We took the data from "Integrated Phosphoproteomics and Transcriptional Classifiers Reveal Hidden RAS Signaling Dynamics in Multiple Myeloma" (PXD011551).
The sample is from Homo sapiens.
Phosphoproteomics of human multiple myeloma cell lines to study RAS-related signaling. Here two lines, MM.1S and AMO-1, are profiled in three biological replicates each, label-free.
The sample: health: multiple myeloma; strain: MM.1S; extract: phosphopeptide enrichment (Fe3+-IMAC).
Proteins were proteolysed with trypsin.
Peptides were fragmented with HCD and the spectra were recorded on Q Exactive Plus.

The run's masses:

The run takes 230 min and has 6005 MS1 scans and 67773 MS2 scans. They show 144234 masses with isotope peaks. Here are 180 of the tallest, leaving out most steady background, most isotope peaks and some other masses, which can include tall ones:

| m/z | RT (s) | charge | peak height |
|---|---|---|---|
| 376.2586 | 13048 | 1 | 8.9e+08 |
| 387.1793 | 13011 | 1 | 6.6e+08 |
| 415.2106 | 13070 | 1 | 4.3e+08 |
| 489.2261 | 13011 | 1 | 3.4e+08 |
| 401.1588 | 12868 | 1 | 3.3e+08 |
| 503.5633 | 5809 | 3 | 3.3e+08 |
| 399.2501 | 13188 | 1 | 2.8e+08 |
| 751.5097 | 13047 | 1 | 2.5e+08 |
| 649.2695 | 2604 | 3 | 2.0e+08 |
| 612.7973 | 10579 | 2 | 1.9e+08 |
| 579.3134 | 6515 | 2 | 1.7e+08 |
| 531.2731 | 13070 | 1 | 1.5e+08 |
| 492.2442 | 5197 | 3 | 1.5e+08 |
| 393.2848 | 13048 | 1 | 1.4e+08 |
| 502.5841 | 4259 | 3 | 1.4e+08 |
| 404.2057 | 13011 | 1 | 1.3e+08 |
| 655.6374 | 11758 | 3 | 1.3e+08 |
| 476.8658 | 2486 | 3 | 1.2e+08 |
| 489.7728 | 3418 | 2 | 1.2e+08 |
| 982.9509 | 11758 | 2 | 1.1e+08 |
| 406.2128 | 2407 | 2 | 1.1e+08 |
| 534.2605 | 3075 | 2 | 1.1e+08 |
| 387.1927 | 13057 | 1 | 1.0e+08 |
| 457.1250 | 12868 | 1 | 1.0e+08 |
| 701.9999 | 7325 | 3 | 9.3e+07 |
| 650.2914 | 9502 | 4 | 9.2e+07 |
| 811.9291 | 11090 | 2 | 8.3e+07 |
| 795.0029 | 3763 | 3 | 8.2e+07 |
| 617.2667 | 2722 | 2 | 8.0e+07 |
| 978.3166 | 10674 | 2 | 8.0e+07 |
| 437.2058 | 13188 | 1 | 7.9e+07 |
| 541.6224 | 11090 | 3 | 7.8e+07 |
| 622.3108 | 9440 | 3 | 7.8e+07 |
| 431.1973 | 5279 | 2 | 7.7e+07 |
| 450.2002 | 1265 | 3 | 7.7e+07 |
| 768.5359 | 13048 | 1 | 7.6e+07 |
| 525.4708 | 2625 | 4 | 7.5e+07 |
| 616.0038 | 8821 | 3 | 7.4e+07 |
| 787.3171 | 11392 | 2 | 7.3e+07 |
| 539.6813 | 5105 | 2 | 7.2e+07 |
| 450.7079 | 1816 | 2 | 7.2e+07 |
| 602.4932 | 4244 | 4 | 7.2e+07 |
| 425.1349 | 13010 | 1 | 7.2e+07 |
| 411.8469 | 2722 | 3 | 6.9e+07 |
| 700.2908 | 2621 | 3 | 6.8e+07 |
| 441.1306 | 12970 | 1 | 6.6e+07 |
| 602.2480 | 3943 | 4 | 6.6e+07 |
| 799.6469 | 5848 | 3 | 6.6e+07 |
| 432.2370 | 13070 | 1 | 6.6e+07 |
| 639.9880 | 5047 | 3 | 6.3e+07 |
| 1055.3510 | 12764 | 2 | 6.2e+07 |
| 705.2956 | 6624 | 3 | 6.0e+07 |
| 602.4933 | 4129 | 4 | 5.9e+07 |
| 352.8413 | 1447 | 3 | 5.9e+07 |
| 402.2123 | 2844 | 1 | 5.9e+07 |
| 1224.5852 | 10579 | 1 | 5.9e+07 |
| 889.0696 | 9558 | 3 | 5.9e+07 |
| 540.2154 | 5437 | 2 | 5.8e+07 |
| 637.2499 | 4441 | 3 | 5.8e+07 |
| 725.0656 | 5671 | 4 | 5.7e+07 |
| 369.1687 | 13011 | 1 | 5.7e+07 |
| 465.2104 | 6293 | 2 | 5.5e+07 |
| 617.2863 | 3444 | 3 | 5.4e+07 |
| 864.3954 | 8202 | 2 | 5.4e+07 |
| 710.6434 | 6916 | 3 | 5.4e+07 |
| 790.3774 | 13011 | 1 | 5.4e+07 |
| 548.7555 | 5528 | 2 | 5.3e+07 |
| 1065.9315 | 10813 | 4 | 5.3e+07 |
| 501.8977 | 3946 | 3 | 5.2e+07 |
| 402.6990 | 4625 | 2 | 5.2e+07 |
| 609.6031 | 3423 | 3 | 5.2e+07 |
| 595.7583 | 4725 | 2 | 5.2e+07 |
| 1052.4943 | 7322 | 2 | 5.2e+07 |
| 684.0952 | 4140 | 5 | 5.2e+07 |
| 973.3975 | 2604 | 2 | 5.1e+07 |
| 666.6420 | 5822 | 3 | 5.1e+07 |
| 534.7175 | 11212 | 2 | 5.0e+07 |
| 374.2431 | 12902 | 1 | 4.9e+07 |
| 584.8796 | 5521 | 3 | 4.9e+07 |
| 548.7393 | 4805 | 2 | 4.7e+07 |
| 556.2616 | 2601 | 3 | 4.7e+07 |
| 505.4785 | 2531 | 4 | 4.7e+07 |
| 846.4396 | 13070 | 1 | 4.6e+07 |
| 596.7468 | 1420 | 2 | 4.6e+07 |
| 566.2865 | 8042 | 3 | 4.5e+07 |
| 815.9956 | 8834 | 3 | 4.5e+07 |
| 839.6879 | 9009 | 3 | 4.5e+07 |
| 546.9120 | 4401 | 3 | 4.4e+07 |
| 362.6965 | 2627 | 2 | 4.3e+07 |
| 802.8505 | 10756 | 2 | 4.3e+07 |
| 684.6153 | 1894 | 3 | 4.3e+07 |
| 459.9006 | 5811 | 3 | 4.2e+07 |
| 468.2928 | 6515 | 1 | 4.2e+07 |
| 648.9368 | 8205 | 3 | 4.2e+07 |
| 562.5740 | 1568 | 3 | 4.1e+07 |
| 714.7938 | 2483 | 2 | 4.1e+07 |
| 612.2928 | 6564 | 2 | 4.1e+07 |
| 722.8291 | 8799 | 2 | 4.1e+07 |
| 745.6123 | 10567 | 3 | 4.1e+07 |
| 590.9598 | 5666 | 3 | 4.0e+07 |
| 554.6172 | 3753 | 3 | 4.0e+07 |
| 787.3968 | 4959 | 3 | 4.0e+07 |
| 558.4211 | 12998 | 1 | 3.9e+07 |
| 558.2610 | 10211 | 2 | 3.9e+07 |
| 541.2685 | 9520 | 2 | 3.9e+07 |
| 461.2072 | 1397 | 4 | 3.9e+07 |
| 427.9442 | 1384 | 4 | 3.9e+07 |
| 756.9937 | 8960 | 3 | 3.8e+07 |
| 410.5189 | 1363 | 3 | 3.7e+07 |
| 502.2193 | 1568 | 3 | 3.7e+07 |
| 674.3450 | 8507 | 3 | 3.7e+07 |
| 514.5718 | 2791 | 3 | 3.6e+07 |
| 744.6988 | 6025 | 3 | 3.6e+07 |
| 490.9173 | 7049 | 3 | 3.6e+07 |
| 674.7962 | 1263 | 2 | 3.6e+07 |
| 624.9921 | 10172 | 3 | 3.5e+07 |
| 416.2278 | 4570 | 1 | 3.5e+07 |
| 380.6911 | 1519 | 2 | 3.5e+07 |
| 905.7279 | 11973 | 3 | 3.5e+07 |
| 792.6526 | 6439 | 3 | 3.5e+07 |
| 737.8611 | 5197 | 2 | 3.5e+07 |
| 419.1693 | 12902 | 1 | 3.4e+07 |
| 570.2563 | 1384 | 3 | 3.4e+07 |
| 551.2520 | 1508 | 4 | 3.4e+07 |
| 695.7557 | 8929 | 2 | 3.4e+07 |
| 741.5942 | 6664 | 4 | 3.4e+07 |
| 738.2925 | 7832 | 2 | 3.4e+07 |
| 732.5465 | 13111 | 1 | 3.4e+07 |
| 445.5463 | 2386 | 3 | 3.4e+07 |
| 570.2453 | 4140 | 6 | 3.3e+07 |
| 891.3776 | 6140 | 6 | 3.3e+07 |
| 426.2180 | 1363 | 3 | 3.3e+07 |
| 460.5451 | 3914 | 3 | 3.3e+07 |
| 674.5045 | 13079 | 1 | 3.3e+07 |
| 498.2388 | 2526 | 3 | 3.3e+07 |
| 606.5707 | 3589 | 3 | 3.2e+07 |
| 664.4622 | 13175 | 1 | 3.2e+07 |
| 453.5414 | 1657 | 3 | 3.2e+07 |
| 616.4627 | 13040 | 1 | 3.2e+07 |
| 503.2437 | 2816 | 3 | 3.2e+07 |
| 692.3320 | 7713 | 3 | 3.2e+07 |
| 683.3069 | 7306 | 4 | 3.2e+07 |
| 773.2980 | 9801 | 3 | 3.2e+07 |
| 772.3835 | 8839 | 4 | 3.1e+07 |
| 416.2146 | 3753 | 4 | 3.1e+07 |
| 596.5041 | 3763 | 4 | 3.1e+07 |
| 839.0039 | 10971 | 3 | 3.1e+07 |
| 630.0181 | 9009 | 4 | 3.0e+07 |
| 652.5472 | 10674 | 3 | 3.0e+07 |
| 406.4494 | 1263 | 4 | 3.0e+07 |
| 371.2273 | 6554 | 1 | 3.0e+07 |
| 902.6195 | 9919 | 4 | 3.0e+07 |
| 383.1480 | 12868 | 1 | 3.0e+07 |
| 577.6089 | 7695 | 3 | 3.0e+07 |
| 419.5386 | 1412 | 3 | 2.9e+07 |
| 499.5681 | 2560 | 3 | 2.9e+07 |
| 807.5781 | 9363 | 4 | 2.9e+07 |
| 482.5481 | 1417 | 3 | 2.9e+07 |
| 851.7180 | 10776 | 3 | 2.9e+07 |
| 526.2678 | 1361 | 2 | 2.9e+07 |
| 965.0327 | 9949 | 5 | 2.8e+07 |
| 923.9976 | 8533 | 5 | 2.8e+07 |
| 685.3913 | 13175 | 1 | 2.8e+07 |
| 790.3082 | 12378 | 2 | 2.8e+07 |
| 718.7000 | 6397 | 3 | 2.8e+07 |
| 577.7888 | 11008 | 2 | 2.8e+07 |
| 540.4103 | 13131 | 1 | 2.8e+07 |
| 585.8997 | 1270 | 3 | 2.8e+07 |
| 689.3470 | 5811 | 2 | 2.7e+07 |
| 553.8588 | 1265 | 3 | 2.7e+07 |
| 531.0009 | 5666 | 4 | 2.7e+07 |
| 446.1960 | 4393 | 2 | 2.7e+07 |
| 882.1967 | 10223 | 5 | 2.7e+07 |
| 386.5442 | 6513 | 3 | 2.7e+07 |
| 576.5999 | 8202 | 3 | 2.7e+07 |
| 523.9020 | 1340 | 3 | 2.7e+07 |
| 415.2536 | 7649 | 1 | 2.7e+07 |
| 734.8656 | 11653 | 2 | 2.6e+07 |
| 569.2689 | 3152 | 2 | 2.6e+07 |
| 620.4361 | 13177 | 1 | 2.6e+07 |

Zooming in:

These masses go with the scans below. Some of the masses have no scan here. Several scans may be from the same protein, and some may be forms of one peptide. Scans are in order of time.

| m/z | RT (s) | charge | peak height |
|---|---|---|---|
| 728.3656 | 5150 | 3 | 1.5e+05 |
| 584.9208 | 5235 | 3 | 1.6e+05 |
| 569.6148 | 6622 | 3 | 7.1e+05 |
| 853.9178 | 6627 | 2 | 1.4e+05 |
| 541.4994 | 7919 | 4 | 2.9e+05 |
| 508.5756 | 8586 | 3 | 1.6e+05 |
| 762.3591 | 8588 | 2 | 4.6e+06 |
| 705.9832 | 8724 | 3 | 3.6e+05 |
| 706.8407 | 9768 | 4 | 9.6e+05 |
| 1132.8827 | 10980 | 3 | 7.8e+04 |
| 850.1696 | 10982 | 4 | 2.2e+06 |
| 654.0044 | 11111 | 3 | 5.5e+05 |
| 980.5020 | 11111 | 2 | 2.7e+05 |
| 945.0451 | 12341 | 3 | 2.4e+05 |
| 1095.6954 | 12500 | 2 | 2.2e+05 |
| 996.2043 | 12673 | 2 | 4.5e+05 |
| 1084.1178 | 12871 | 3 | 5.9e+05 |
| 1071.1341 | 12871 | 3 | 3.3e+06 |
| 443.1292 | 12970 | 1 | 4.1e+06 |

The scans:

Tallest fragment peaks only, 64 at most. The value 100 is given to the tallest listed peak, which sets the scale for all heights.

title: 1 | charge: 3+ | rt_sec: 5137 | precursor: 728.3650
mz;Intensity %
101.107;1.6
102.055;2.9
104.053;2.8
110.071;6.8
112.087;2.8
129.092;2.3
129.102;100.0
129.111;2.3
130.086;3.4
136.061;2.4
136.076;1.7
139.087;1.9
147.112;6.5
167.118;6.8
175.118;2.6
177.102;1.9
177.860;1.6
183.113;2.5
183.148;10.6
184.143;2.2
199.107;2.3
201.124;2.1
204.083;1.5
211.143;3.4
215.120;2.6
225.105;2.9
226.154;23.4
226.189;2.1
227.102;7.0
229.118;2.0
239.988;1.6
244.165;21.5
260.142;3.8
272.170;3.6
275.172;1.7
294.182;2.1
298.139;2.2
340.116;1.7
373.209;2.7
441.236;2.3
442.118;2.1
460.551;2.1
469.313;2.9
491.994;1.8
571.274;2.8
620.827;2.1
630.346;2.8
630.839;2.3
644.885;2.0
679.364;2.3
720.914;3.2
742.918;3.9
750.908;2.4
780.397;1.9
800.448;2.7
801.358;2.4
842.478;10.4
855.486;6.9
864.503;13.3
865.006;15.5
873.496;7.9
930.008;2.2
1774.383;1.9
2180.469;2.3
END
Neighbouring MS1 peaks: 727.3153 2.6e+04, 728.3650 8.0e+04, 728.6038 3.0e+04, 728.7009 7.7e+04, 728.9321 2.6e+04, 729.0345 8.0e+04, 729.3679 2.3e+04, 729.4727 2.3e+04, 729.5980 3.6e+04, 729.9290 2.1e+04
Top candidate: no reliable match

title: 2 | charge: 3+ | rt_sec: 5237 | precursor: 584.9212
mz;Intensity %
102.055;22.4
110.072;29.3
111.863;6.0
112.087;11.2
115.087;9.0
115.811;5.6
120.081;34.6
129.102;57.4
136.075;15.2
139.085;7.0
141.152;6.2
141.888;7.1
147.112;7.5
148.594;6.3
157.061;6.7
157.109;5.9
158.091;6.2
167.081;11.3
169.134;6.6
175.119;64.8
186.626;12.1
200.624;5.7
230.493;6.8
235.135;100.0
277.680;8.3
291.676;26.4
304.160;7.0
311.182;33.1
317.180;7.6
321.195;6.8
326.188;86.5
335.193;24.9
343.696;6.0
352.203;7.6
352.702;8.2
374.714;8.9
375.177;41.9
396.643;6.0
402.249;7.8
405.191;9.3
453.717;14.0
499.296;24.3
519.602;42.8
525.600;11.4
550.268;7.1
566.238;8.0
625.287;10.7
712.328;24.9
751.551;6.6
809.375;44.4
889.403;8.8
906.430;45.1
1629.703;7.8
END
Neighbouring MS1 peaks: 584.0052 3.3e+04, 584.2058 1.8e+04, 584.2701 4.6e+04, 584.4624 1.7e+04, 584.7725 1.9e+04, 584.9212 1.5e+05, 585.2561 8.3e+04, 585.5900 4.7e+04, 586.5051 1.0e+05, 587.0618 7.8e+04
Top candidate: RRSS(ph)LS(ph)PPSSAYER (0.80); or RRS(ph)SLS(ph)PPSSAYER (0.20)
These differ only in where the modification sits.
Protein: Histone-lysine N-methyltransferase SETD2 (SETD2, Q9BYW2)
Fragment matches, taking the likeliest candidate: immonium E (102.055), immonium R-NH3 (112.087), immonium Y (136.075), b2-NH3++ (148.594), b2++ (157.109), y1-NH3 (158.091), y1 (175.119), b3++ (200.624), b4-H3PO4++ (235.135), b5-H3PO4++ (291.676), y2 (304.160), b6-H3PO4++ (375.177), y7++ (405.191), y8++ (453.717), y5 (625.287), y6 (712.328), y7 (809.375), y8-NH3 (889.403), y8 (906.430)

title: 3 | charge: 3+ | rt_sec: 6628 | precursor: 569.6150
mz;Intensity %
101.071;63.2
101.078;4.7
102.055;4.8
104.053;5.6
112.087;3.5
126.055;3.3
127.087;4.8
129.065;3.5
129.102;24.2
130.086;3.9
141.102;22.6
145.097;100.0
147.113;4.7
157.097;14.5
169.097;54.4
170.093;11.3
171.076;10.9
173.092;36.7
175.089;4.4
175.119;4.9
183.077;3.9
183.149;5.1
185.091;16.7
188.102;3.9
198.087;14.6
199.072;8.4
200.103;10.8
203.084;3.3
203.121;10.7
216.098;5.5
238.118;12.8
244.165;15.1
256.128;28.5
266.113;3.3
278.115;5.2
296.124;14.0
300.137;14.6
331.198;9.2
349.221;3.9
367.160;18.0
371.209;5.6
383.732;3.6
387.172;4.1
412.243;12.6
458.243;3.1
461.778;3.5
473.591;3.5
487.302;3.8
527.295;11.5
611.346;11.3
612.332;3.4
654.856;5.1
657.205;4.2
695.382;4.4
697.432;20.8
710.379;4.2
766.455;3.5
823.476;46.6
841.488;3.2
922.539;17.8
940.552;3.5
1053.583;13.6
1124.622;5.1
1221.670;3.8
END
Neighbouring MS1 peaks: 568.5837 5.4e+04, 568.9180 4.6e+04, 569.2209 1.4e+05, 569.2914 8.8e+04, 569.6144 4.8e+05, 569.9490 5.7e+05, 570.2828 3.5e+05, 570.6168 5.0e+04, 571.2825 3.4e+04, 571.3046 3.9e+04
Top candidate: TAQSPAMVGS(ph)PIRSPK (0.99)
Protein: Transcription initiation factor TFIID subunit 3 (TAF3, Q5VWG9)
Fragment matches: immonium Q (101.071), immonium M (104.053), immonium R-NH3 (112.087), y1-H2O (129.102), y1-NH3 (130.086), internal PA-CO (141.102), a2 (145.097), y1 (147.113), y3-H2O++ (157.097), internal PA (169.097), b2 (173.092), internal AM-CO (175.089), internal SP (185.091), internal QS-CO (188.102), internal QS-H2O (198.087), internal AQ (200.103), internal AM (203.084), internal QS (216.098), internal SPA-H2O (238.118), y2 (244.165), internal SPA (256.128), internal PAM (300.137), y3 (331.198), y6++ (349.221), y7-H3PO4++ (383.732), internal SPAM (387.172), y8-H3PO4++ (412.243), y9-H3PO4++ (461.778), y4 (487.302), y10-H3PO4++ (527.295), y12-H3PO4++ (611.346), y13-H3PO4++ (654.856), y6 (697.432), y7-H3PO4 (766.455), y8-H3PO4 (823.476), y9-H3PO4 (922.539), y10-H3PO4 (1053.583), y11-H3PO4 (1124.622), y12-H3PO4 (1221.670)

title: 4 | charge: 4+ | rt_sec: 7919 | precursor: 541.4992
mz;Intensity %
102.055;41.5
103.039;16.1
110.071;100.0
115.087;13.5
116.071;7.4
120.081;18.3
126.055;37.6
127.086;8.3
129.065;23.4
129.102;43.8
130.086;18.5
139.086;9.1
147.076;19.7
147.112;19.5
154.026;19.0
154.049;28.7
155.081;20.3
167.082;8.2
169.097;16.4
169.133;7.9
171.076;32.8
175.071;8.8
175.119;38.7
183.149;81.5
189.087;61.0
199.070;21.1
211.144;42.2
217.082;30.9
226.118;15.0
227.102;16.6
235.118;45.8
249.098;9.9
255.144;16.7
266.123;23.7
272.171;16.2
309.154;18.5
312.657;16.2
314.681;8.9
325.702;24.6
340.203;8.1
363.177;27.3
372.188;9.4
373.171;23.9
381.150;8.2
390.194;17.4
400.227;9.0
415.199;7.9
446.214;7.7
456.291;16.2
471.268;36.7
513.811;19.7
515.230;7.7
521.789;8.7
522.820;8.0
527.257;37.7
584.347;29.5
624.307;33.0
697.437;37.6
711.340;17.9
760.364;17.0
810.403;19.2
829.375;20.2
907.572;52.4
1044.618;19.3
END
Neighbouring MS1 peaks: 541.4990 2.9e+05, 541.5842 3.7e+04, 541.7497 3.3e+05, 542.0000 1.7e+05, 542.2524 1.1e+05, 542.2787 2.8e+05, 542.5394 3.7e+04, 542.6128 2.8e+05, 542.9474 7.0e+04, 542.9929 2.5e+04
Top candidate: SES(ph)PFRETEPLVSPHQDK (0.55); or SESPFRET(ph)EPLVSPHQDK (0.30)
These differ only in where the modification sits.
Protein: Histone-lysine N-methyltransferase SETD2 (SETD2, Q9BYW2)
Fragment matches, taking the likeliest candidate: immonium E (102.055), immonium H (110.071), immonium F (120.081), y1-H2O (129.102), y1-NH3 (130.086), y1 (147.112), a2 (189.087), b2-H2O (199.070), b2 (217.082), y5++ (312.657), internal PHQ (363.177), y3-H2O (372.188), y3-NH3 (373.171), internal HQD (381.150), y3 (390.194), y4 (527.257), y5 (624.307), y6 (711.340), internal PFRETE (760.364), y7 (810.403)

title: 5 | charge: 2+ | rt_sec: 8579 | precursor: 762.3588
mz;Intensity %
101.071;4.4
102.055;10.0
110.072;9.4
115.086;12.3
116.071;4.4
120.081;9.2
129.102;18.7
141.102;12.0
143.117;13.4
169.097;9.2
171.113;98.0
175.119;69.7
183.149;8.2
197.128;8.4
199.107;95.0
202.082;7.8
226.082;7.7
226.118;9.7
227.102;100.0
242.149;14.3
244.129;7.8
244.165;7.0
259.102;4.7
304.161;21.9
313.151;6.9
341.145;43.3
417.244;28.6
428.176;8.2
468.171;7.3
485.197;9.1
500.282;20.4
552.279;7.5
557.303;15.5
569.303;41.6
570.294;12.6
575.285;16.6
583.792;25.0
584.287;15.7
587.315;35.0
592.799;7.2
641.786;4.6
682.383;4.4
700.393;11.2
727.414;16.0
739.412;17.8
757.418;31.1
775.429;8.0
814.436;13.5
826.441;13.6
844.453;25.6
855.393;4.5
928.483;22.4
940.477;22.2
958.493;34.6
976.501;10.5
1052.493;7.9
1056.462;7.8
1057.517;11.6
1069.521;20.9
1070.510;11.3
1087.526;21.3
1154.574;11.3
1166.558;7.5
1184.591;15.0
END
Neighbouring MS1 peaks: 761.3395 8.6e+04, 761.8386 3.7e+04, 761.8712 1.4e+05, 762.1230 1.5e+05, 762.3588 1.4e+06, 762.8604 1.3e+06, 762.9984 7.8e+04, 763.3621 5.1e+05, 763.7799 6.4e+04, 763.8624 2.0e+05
Top candidate: LGAPENSGIST(ph)LER (0.90); or LGAPENSGIS(ph)TLER (0.10)
These differ only in where the modification sits.
Protein: FERM, ARHGEF and pleckstrin domain-containing protein 1 (FARP1, Q9Y4F1)
Fragment matches, taking the likeliest candidate: immonium E (102.055), a2 (143.117), b2 (171.113), y1 (175.119), internal GAP (226.118), b3 (242.149), internal NSG (259.102), y2 (304.161), internal PEN (341.145), y3 (417.244), internal PENS (428.176), internal PENSG (485.197), y4-H3PO4 (500.282), y5-H3PO4 (587.315), y11-H3PO4++ (592.799), y11++ (641.786), y6-H3PO4 (700.393), y7-H3PO4 (757.418), y8-H3PO4 (844.453), y7 (855.393), y9-H3PO4 (958.493), y9 (1056.462), y10-H3PO4 (1087.526), y11-H3PO4 (1184.591)

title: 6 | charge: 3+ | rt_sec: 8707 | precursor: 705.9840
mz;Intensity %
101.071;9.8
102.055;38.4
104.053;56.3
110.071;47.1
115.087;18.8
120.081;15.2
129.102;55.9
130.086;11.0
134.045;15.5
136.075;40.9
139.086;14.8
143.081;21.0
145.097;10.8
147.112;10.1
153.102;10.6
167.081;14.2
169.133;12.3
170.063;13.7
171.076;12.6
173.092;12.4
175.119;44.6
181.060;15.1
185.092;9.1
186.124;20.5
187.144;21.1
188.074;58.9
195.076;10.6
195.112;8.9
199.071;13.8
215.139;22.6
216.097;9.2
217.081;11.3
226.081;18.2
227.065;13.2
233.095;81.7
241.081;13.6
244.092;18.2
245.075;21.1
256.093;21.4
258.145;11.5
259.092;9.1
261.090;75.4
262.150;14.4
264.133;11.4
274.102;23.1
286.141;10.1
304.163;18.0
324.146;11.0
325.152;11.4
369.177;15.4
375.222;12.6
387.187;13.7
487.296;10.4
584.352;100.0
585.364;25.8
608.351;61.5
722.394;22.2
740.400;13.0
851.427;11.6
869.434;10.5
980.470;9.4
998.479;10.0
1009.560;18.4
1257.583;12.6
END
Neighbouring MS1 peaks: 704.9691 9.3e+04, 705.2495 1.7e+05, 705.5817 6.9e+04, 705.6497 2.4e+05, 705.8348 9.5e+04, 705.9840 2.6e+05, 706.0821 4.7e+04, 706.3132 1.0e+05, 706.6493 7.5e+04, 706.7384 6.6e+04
Top candidate: MEIGDTLSTAEESS(ph)PPKSR isolated at M+1 (0.55); or MEIGDTLSTAEES(ph)SPPKSR isolated at M+1 (0.15)
These differ only in where the modification sits.
Protein: Histone-lysine N-methyltransferase SETD2 (SETD2, Q9BYW2), if the peptide is right
Fragment matches, taking the likeliest candidate: immonium E (102.055), immonium M (104.053), y1 (175.119), a2 (233.095), internal GDT-H2O (256.093), b2 (261.090), y2 (262.150), internal GDT (274.102), internal IGD (286.141), internal IGDT (387.187), y4 (487.296), y5 (584.352), y7-H3PO4 (740.400), y9-H3PO4 (998.479)

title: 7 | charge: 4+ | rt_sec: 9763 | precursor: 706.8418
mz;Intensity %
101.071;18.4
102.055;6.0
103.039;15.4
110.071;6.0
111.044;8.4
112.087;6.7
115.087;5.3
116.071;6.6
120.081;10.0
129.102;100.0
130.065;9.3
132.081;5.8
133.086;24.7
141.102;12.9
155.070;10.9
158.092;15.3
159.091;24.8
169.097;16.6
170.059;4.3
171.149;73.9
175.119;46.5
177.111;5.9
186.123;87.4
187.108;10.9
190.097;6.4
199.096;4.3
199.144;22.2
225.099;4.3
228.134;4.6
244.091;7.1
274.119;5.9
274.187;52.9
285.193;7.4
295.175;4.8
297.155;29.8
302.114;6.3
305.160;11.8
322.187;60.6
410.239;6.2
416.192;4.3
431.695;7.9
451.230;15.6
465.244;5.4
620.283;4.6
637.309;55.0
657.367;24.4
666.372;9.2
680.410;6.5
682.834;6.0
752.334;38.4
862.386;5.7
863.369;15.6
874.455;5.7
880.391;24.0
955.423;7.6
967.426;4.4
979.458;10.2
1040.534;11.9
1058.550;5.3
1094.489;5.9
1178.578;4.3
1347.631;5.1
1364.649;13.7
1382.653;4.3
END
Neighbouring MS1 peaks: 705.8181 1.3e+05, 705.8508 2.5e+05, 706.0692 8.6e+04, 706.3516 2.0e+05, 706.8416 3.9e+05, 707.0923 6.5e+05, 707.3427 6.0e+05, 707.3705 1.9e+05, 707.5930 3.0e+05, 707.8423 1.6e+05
Top candidate: VVGKPAQLGTQRS(ph)QEADVQDWEFR (0.60); or VVGKPAQLGT(ph)QRSQEADVQDWEFR (0.30)
These differ only in where the modification sits.
Protein: 182 kDa tankyrase-1-binding protein (TNKS1BP1, Q9C0C2)
Fragment matches, taking the likeliest candidate: immonium Q (101.071), immonium E (102.055), immonium R-NH3 (112.087), immonium F (120.081), internal PA-CO (141.102), y1-NH3 (158.092), immonium W (159.091), internal PA (169.097), a2 (171.149), y1 (175.119), internal GK (186.123), b2 (199.144), internal VQ (228.134), internal QD (244.091), internal DW-CO (274.119), internal VGK (285.193), internal PAQ (297.155), internal DW (302.114), y2-NH3 (305.160), y2 (322.187), internal PAQL (410.239), y6-H2O++ (431.695), y3 (451.230), y4-NH3 (620.283), y4 (637.309), b7 (680.410), y5 (752.334), y6-H2O (862.386), y6-NH3 (863.369), b17-H3PO4++ (874.455), y6 (880.391), y7 (979.458), y8 (1094.489)

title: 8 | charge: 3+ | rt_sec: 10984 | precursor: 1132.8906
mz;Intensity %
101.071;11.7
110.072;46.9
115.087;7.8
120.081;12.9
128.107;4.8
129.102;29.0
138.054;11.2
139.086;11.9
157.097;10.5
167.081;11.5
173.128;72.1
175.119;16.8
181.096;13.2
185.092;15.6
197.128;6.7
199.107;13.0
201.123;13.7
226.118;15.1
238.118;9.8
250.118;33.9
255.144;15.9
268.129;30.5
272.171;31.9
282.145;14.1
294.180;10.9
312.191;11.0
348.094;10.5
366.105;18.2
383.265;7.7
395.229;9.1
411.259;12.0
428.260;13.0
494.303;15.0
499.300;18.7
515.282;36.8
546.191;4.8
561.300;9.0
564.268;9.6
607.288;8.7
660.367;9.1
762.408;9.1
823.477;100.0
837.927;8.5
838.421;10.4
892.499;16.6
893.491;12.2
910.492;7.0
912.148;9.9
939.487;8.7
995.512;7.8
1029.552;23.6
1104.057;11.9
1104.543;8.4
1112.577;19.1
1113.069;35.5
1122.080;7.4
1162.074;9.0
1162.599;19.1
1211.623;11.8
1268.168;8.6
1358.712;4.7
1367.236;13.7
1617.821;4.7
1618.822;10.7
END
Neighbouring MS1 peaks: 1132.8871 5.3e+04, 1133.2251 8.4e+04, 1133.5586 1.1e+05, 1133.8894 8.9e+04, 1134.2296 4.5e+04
Top candidate: TVPST(ph)PTLVVPHRTDGFAEAIHS(ph)PQVAGVPR (0.60); or TVPS(ph)TPTLVVPHRTDGFAEAIHS(ph)PQVAGVPR (0.25)
These differ only in where the modification sits.
Protein: Nucleoprotein TPR (TPR, P12270)
Fragment matches, taking the likeliest candidate: immonium Q (101.071), immonium H (110.072), immonium F (120.081), internal GV-CO (129.102), internal GV (157.097), internal PS-H2O (167.081), a2 (173.128), y1 (175.119), internal PT-H2O (181.096), internal PS (185.092), internal VP (197.128), internal PT (199.107), b2 (201.123), internal PQ (226.118), y2-NH3 (255.144), y2 (272.171), internal PTL-H2O (294.180), internal PTL (312.191), internal PST(ph)-H2O (348.094), internal PST(ph) (366.105), internal PTLV (411.259), y4 (428.260), y5 (499.300), y10-H3PO4++ (515.282), y10++ (564.268), y8 (823.477), y9-H3PO4 (892.499), y19-H3PO4++ (995.512), y10-H3PO4 (1029.552), y21-H3PO4++ (1112.577), y21-H3PO4++ M+1 (1113.069), y23-H3PO4++ (1211.623), y24-H3PO4++ (1268.168), y26-H3PO4++ (1367.236)

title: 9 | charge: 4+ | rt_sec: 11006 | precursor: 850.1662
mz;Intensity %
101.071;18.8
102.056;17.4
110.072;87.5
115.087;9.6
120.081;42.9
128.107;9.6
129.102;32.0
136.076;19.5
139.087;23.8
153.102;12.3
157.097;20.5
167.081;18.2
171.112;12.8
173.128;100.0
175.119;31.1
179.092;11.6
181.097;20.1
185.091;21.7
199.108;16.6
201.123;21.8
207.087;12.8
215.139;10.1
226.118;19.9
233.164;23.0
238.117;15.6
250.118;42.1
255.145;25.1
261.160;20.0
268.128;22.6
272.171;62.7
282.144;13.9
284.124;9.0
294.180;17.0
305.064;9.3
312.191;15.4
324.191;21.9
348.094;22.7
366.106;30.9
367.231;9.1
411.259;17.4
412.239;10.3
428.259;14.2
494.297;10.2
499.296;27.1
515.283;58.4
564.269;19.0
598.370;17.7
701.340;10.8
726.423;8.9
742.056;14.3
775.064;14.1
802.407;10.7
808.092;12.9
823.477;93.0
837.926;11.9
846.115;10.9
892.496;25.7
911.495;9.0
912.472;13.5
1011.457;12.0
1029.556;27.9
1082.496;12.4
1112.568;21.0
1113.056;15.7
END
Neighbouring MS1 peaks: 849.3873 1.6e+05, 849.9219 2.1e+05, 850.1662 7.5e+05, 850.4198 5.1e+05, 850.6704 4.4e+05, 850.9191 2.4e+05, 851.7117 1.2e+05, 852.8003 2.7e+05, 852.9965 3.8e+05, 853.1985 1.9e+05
Top candidate: TVPST(ph)PTLVVPHRTDGFAEAIHS(ph)PQVAGVPR isolated at M+1 (0.50); or TVPS(ph)TPTLVVPHRTDGFAEAIHS(ph)PQVAGVPR isolated at M+1 (0.25); or TVPSTPT(ph)LVVPHRTDGFAEAIHS(ph)PQVAGVPR isolated at M+1 (0.10)
These differ only in where the modification sits.
Protein: Nucleoprotein TPR (TPR, P12270)
Fragment matches, taking the likeliest candidate: immonium Q (101.071), immonium E (102.056), immonium H (110.072), immonium F (120.081), internal GV-CO (129.102), internal GV (157.097), internal PS-H2O (167.081), internal VA (171.112), a2 (173.128), y1 (175.119), internal PT-H2O (181.097), internal PS (185.091), internal PT (199.108), b2 (201.123), internal TL (215.139), internal PQ (226.118), y2-NH3 (255.145), y2 (272.171), internal PTL-H2O (294.180), internal HS(ph) (305.064), internal PTL (312.191), internal PST(ph)-H2O (348.094), internal PST(ph) (366.106), internal PTLV (411.259), y8++ (412.239), y4 (428.259), y5 (499.296), y10-H3PO4++ (515.283), y10++ (564.269), y6 (598.370), y7 (726.423), y8 (823.477), y9-H3PO4 (892.496), y10-H3PO4 (1029.556), y21-H3PO4++ (1112.568)

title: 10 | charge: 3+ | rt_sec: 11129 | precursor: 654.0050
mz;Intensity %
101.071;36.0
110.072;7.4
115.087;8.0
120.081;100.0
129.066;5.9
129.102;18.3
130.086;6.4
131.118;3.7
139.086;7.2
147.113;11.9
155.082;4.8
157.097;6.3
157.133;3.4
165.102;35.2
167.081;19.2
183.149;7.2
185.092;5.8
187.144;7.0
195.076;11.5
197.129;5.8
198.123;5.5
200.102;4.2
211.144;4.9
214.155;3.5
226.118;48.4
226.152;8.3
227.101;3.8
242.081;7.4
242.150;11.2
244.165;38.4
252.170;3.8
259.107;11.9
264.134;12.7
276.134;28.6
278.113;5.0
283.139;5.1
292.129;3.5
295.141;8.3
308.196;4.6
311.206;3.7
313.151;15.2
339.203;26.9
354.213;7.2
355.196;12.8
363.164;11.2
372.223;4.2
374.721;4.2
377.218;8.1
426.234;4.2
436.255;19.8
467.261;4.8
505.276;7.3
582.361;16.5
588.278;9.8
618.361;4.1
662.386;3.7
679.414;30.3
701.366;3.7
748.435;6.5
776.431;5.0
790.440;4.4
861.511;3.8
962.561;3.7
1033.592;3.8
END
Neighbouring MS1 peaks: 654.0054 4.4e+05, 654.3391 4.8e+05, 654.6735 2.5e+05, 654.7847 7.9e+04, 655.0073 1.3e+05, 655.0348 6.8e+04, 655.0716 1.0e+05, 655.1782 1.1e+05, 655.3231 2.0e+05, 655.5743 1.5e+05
Top candidate: FQSPQIQATIS(ph)PPLQPK (0.98)
Protein: ATP-dependent RNA helicase DHX29 (DHX29, Q7Z478)
Fragment matches: immonium Q (101.071), immonium F (120.081), y1-H2O (129.102), y1-NH3 (130.086), y1 (147.113), internal SP-CO (157.097), internal SP-H2O (167.081), internal PL-CO (183.149), internal SP (185.092), internal PQ-CO (198.123), internal QA (200.102), internal PL (211.144), internal QI-CO (214.155), internal PQ (226.118), internal QI (242.150), y2 (244.165), b2-NH3 (259.107), b2 (276.134), internal QSP-H2O (295.141), internal PPL (308.196), internal QSP (313.151), internal PQI (339.203), y3-H2O (354.213), y3-NH3 (355.196), b3 (363.164), y3 (372.223), y7-H3PO4++ (374.721), internal SPQI (426.234), internal PPLQ (436.255), internal PQIQ (467.261), y5 (582.361), b5 (588.278), y6-NH3 (662.386), y6 (679.414), b6 (701.366), y7-H3PO4 (748.435), y8-H3PO4 (861.511), y9-H3PO4 (962.561)

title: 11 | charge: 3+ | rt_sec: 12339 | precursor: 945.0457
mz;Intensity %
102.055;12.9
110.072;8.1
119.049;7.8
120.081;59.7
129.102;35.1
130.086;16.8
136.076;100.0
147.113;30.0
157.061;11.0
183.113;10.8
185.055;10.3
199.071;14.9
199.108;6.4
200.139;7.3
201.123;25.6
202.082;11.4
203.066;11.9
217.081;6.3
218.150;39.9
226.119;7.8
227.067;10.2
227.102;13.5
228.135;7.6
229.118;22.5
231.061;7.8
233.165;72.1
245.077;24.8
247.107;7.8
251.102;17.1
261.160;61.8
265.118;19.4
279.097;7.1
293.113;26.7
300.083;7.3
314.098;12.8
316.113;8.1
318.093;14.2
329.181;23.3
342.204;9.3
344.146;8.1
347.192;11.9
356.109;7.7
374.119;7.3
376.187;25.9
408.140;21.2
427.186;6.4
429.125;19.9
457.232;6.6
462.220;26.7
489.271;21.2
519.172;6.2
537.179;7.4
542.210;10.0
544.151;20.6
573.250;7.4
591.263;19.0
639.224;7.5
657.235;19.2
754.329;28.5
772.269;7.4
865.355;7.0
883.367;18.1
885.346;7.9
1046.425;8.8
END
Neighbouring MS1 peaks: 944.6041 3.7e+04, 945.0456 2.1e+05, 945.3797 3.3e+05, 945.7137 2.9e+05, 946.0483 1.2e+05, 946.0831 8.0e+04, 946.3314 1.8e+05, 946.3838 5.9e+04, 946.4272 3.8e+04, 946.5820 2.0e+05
Top candidate: IFLDLDTDDDLNS(ph)DDYEYEDEAK (0.85)
Protein: Ubiquitin carboxyl-terminal hydrolase 13 (USP13, Q92995)
Fragment matches: immonium E (102.055), immonium F (120.081), y1-H2O (129.102), y1-NH3 (130.086), immonium Y (136.076), y1 (147.113), internal DT-H2O (199.071), y2-H2O (200.139), y2-NH3 (201.123), internal DD-CO (203.066), internal DT (217.081), y2 (218.150), internal ED-H2O (227.067), internal LN (228.135), internal LD (229.118), internal DD (231.061), a2 (233.165), internal ED (245.077), internal DY-CO (251.102), b2 (261.160), internal YE-CO (265.118), internal DY (279.097), internal YE (293.113), internal DEA (316.113), y3-H2O (329.181), internal LDL (342.204), internal DLD (344.146), y3 (347.192), internal EDE-H2O (356.109), internal EDE (374.119), internal FLD (376.187), internal DYE (408.140), internal LDLD (457.232), y4 (462.220), b4 (489.271), internal EYED (537.179), y5-H2O (573.250), y5 (591.263), y6 (754.329), y7-H2O (865.355), y7 (883.367), y8 (1046.425)

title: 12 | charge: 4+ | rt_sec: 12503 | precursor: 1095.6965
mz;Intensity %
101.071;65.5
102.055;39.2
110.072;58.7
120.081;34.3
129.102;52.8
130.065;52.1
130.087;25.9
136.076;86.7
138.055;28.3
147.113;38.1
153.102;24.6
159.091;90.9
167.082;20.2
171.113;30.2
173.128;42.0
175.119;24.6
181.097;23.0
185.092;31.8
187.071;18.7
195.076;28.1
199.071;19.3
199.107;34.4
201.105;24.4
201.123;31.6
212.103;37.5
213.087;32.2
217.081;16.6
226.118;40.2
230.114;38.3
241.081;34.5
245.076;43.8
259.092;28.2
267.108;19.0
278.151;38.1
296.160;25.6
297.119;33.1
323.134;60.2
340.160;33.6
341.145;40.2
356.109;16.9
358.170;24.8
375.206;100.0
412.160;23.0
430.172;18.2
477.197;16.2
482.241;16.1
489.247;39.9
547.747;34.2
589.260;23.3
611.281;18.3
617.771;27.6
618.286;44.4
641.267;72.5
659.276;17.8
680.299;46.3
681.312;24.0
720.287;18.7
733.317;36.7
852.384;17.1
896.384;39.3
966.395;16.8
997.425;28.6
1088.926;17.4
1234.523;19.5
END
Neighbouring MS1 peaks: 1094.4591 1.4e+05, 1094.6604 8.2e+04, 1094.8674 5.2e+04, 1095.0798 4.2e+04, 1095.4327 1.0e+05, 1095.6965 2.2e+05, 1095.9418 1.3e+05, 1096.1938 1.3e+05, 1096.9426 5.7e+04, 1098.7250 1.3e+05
Top candidate: QTQWDPPTWES(ph)PGDDASLEHEAEMDLGT(ph)PTYDENPMK isolated at M+2 (0.65); or QTQWDPPTWESPGDDAS(ph)LEHEAEMDLGT(ph)PTYDENPMK isolated at M+2 (0.15); or QTQWDPPT(ph)WESPGDDASLEHEAEMDLGT(ph)PTYDENPMK isolated at M+2 (0.10)
These differ only in where the modification sits.
Protein: Histone-lysine N-methyltransferase SETD2 (SETD2, Q9BYW2)
Fragment matches, taking the likeliest candidate: a1 (101.071), immonium E (102.055), immonium H (110.072), y1-H2O (129.102), y1-NH3 (130.087), immonium Y (136.076), y1 (147.113), immonium W (159.091), internal LG (171.113), internal SL-CO (173.128), internal PT-H2O (181.097), internal DA (187.071), internal PT (199.107), internal SL (201.123), b2-H2O (212.103), b2-NH3 (213.087), internal DE-CO (217.081), b2 (230.114), internal DE (245.076), internal EH (267.108), y2 (278.151), internal PPT (296.160), b3-H2O (340.160), b3-NH3 (341.145), b3 (358.170), y3 (375.206), internal QWD (430.172), internal PTYD (477.197), internal PPTW (482.241), y4 (489.247), y9++ (547.747), y10-H3PO4++ (589.260), internal PPTWE (611.281), y11-H3PO4++ (617.771), y5 (618.286), b5-H2O (641.267), b5 (659.276), y6 (733.317), y7 (896.384), y8 (997.425), y11-H3PO4 (1234.523)

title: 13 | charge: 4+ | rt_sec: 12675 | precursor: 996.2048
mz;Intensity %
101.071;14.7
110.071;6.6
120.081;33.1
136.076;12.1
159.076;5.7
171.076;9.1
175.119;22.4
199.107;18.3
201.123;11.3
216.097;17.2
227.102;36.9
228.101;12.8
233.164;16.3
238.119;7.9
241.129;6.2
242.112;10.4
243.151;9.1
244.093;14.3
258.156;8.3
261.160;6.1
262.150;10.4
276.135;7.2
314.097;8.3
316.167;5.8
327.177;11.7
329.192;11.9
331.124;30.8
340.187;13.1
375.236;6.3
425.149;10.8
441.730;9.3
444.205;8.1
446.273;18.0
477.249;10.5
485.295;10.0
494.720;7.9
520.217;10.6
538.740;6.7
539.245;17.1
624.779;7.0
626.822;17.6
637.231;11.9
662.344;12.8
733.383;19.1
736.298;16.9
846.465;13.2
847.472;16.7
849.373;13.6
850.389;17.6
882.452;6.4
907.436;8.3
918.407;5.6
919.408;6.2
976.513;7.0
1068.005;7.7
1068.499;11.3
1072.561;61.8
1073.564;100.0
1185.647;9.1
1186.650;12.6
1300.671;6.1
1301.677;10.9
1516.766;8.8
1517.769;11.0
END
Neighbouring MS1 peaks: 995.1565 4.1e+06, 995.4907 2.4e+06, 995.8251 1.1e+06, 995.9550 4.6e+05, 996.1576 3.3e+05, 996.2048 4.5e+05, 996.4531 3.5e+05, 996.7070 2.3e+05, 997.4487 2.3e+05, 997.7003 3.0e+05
Top candidate: IFQGYS(ph)FVAPS(ph)ILFDHNNAVMTDGLEAPGAGDRPGR isolated at M+2 (0.35); or IFQGY(ph)S(ph)FVAPSILFDHNNAVMTDGLEAPGAGDRPGR isolated at M+2 (0.15); or IFQGY(ph)SFVAPS(ph)ILFDHNNAVMTDGLEAPGAGDRPGR isolated at M+2 (0.10)
These differ only in where the modification sits.
Protein: Ribosomal protein S6 kinase alpha-4 (RPS6KA4, O75676), if the peptide is right
Fragment matches, taking the likeliest candidate: immonium Q (101.071), immonium H (110.071), immonium F (120.081), immonium Y (136.076), y1 (175.119), a2 (233.164), y4++ (243.151), b2 (261.160), y3 (329.192), y9++ (441.730), y10++ (477.249), y4 (485.295), y13++ (626.822), y9 (882.452), y21++ (1068.005), y21++ M+1 (1068.499)

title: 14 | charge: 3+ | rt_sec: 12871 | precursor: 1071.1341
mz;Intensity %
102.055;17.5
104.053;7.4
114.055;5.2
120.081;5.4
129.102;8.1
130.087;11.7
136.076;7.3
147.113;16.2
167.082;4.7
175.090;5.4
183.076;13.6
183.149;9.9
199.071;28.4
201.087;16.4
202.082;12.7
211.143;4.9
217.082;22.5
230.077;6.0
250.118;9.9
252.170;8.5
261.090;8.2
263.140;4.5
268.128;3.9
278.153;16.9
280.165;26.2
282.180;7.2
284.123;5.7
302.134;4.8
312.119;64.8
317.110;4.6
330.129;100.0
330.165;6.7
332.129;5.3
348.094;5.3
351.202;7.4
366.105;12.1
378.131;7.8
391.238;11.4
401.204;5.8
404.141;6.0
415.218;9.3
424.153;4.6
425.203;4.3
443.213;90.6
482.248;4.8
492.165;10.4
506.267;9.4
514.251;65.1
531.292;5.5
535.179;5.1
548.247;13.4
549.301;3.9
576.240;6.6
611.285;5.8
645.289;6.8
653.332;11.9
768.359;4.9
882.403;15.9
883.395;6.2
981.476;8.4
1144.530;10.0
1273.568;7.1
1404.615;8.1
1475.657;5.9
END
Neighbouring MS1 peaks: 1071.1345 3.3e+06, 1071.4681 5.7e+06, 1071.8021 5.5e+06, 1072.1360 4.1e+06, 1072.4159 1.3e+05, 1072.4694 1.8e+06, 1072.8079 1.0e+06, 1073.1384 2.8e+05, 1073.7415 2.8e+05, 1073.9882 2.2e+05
Top candidate: (ac)-ASELAMSNSDLPTS(ph)PLAMEYVNDFDLMK (0.65); or (ac)-ASELAMSNS(ph)DLPTSPLAMEYVNDFDLMK (0.15); or (ac)-ASELAMSNSDLPT(ph)SPLAMEYVNDFDLMK (0.10); or (ac)-ASELAMS(ph)NSDLPTSPLAMEYVNDFDLMK (0.10)
These differ only in where the modification sits.
Protein: Transcription factor Maf (MAF, O75444)
Fragment matches, taking the likeliest candidate: immonium E (102.055), immonium M (104.053), b1 (114.055), immonium F (120.081), y1-H2O (129.102), y1-NH3 (130.087), immonium Y (136.076), y1 (147.113), b2-H2O (183.076), internal LP-CO (183.149), internal SE-H2O (199.071), b2 (201.087), internal SN (202.082), internal LP (211.143), internal SE (217.082), internal ND (230.077), internal ME (261.090), internal YV (263.140), y2 (278.153), internal PLA (282.180), a3 (302.134), b3-H2O (312.119), internal NSD (317.110), b3 (330.129), internal SEL (330.165), internal AME (332.129), internal PTS(ph)-H2O (348.094), internal PTS(ph) (366.105), internal DFD (378.131), y3 (391.238), internal SELA (401.204), internal SNSD (404.141), a4 (415.218), internal MEY (424.153), b4-H2O (425.203), b4 (443.213), y4 (506.267), b5 (514.251), internal PTS(ph)PL (576.240), b6 (645.289), y5 (653.332), y6 (768.359), y7 (882.403), y8 (981.476), y9 (1144.530), y10 (1273.568), y11 (1404.615), y12 (1475.657)

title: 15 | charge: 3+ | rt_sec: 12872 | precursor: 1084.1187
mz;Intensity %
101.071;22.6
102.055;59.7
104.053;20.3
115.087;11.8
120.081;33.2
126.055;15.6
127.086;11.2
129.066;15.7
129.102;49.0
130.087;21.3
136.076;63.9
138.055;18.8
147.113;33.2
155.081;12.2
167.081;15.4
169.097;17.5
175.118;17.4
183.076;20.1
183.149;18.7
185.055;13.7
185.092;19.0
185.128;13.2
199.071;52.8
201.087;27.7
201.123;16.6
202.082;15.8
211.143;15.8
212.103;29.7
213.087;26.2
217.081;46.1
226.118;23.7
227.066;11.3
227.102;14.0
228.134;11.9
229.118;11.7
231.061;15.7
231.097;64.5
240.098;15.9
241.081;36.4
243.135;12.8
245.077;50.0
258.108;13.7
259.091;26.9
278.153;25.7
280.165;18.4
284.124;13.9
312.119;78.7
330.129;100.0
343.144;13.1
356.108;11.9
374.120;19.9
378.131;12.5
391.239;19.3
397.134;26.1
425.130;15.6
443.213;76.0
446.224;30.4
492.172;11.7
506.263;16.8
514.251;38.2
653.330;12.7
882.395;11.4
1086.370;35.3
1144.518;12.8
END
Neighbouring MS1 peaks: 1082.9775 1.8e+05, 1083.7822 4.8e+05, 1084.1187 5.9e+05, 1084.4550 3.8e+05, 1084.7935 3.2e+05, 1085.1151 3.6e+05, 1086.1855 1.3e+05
Top candidate: AS(ph)ELAMSNSDLPTS(ph)PLAMEYVNDFDLMK isolated at M+1 (0.25); or ASELAMS(ph)NSDLPTS(ph)PLAMEYVNDFDLMK isolated at M+1 (0.25); or ASELAMSNS(ph)DLPTS(ph)PLAMEYVNDFDLMK isolated at M+1 (0.10); or AS(ph)ELAMSNSDLPT(ph)SPLAMEYVNDFDLMK isolated at M+1 (0.05)
These differ only in where the modification sits.
Protein: Transcription factor Maf (MAF, O75444), if the peptide is right
Fragment matches, taking the likeliest candidate: immonium E (102.055), immonium M (104.053), immonium F (120.081), y1-H2O (129.102), y1-NH3 (130.087), immonium Y (136.076), y1 (147.113), y2 (278.153), y3 (391.239), y4 (506.263), y5 (653.330), y7 (882.395), b10 (1086.370), y9 (1144.518)

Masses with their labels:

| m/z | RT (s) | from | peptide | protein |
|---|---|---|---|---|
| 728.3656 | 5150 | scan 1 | unlabelled | - |
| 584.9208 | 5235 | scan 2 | RRSS(ph)LS(ph)PPSSAYER (site uncertain) | SETD2 |
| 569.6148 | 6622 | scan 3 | TAQSPAMVGS(ph)PIRSPK | TAF3 |
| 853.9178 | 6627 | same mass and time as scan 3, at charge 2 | TAQSPAMVGS(ph)PIRSPK | TAF3 |
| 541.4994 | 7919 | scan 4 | SES(ph)PFRETEPLVSPHQDK (site uncertain) | SETD2 |
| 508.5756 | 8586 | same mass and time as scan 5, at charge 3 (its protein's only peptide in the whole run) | LGAPENSGIST(ph)LER (site uncertain) | FARP1 (rests on one peptide) |
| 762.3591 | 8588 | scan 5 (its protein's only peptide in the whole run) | LGAPENSGIST(ph)LER (site uncertain) | FARP1 (rests on one peptide) |
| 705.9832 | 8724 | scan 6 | MEIGDTLSTAEESS(ph)PPKSR isolated at M+1 (uncertain) | SETD2, if the peptide is right |
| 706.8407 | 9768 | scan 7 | VVGKPAQLGTQRS(ph)QEADVQDWEFR (site uncertain) | TNKS1BP1 |
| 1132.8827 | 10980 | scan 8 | TVPST(ph)PTLVVPHRTDGFAEAIHS(ph)PQVAGVPR (site uncertain) | TPR |
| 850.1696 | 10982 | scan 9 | TVPST(ph)PTLVVPHRTDGFAEAIHS(ph)PQVAGVPR isolated at M+1 (site uncertain) | TPR |
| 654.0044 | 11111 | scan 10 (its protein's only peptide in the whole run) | FQSPQIQATIS(ph)PPLQPK | DHX29 (rests on one peptide) |
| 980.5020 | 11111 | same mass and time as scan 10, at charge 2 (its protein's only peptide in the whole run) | FQSPQIQATIS(ph)PPLQPK | DHX29 (rests on one peptide) |
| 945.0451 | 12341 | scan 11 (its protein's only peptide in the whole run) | IFLDLDTDDDLNS(ph)DDYEYEDEAK | USP13 (rests on one peptide) |
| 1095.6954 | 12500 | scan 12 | QTQWDPPTWES(ph)PGDDASLEHEAEMDLGT(ph)PTYDENPMK isolated at M+2 (site uncertain) | SETD2 |
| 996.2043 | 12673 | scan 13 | IFQGYS(ph)FVAPS(ph)ILFDHNNAVMTDGLEAPGAGDRPGR isolated at M+2 (only a guess) | RPS6KA4, if the peptide is right |
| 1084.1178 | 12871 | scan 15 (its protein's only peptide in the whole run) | AS(ph)ELAMSNSDLPTS(ph)PLAMEYVNDFDLMK isolated at M+1 (only a guess) | MAF, if the peptide is right (rests on one peptide) |
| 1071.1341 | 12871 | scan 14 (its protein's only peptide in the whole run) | (ac)-ASELAMSNSDLPTS(ph)PLAMEYVNDFDLMK (site uncertain) | MAF (rests on one peptide) |
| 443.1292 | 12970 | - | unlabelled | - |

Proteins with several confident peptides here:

- Scans 2, 4 and 12: 3 peptides of Histone-lysine N-methyltransferase SETD2 (SETD2, Q9BYW2). These scans cover residues 742-759, 2077-2090 and 2414-2450 of its 2564 residues. Scan 6 may belong here too.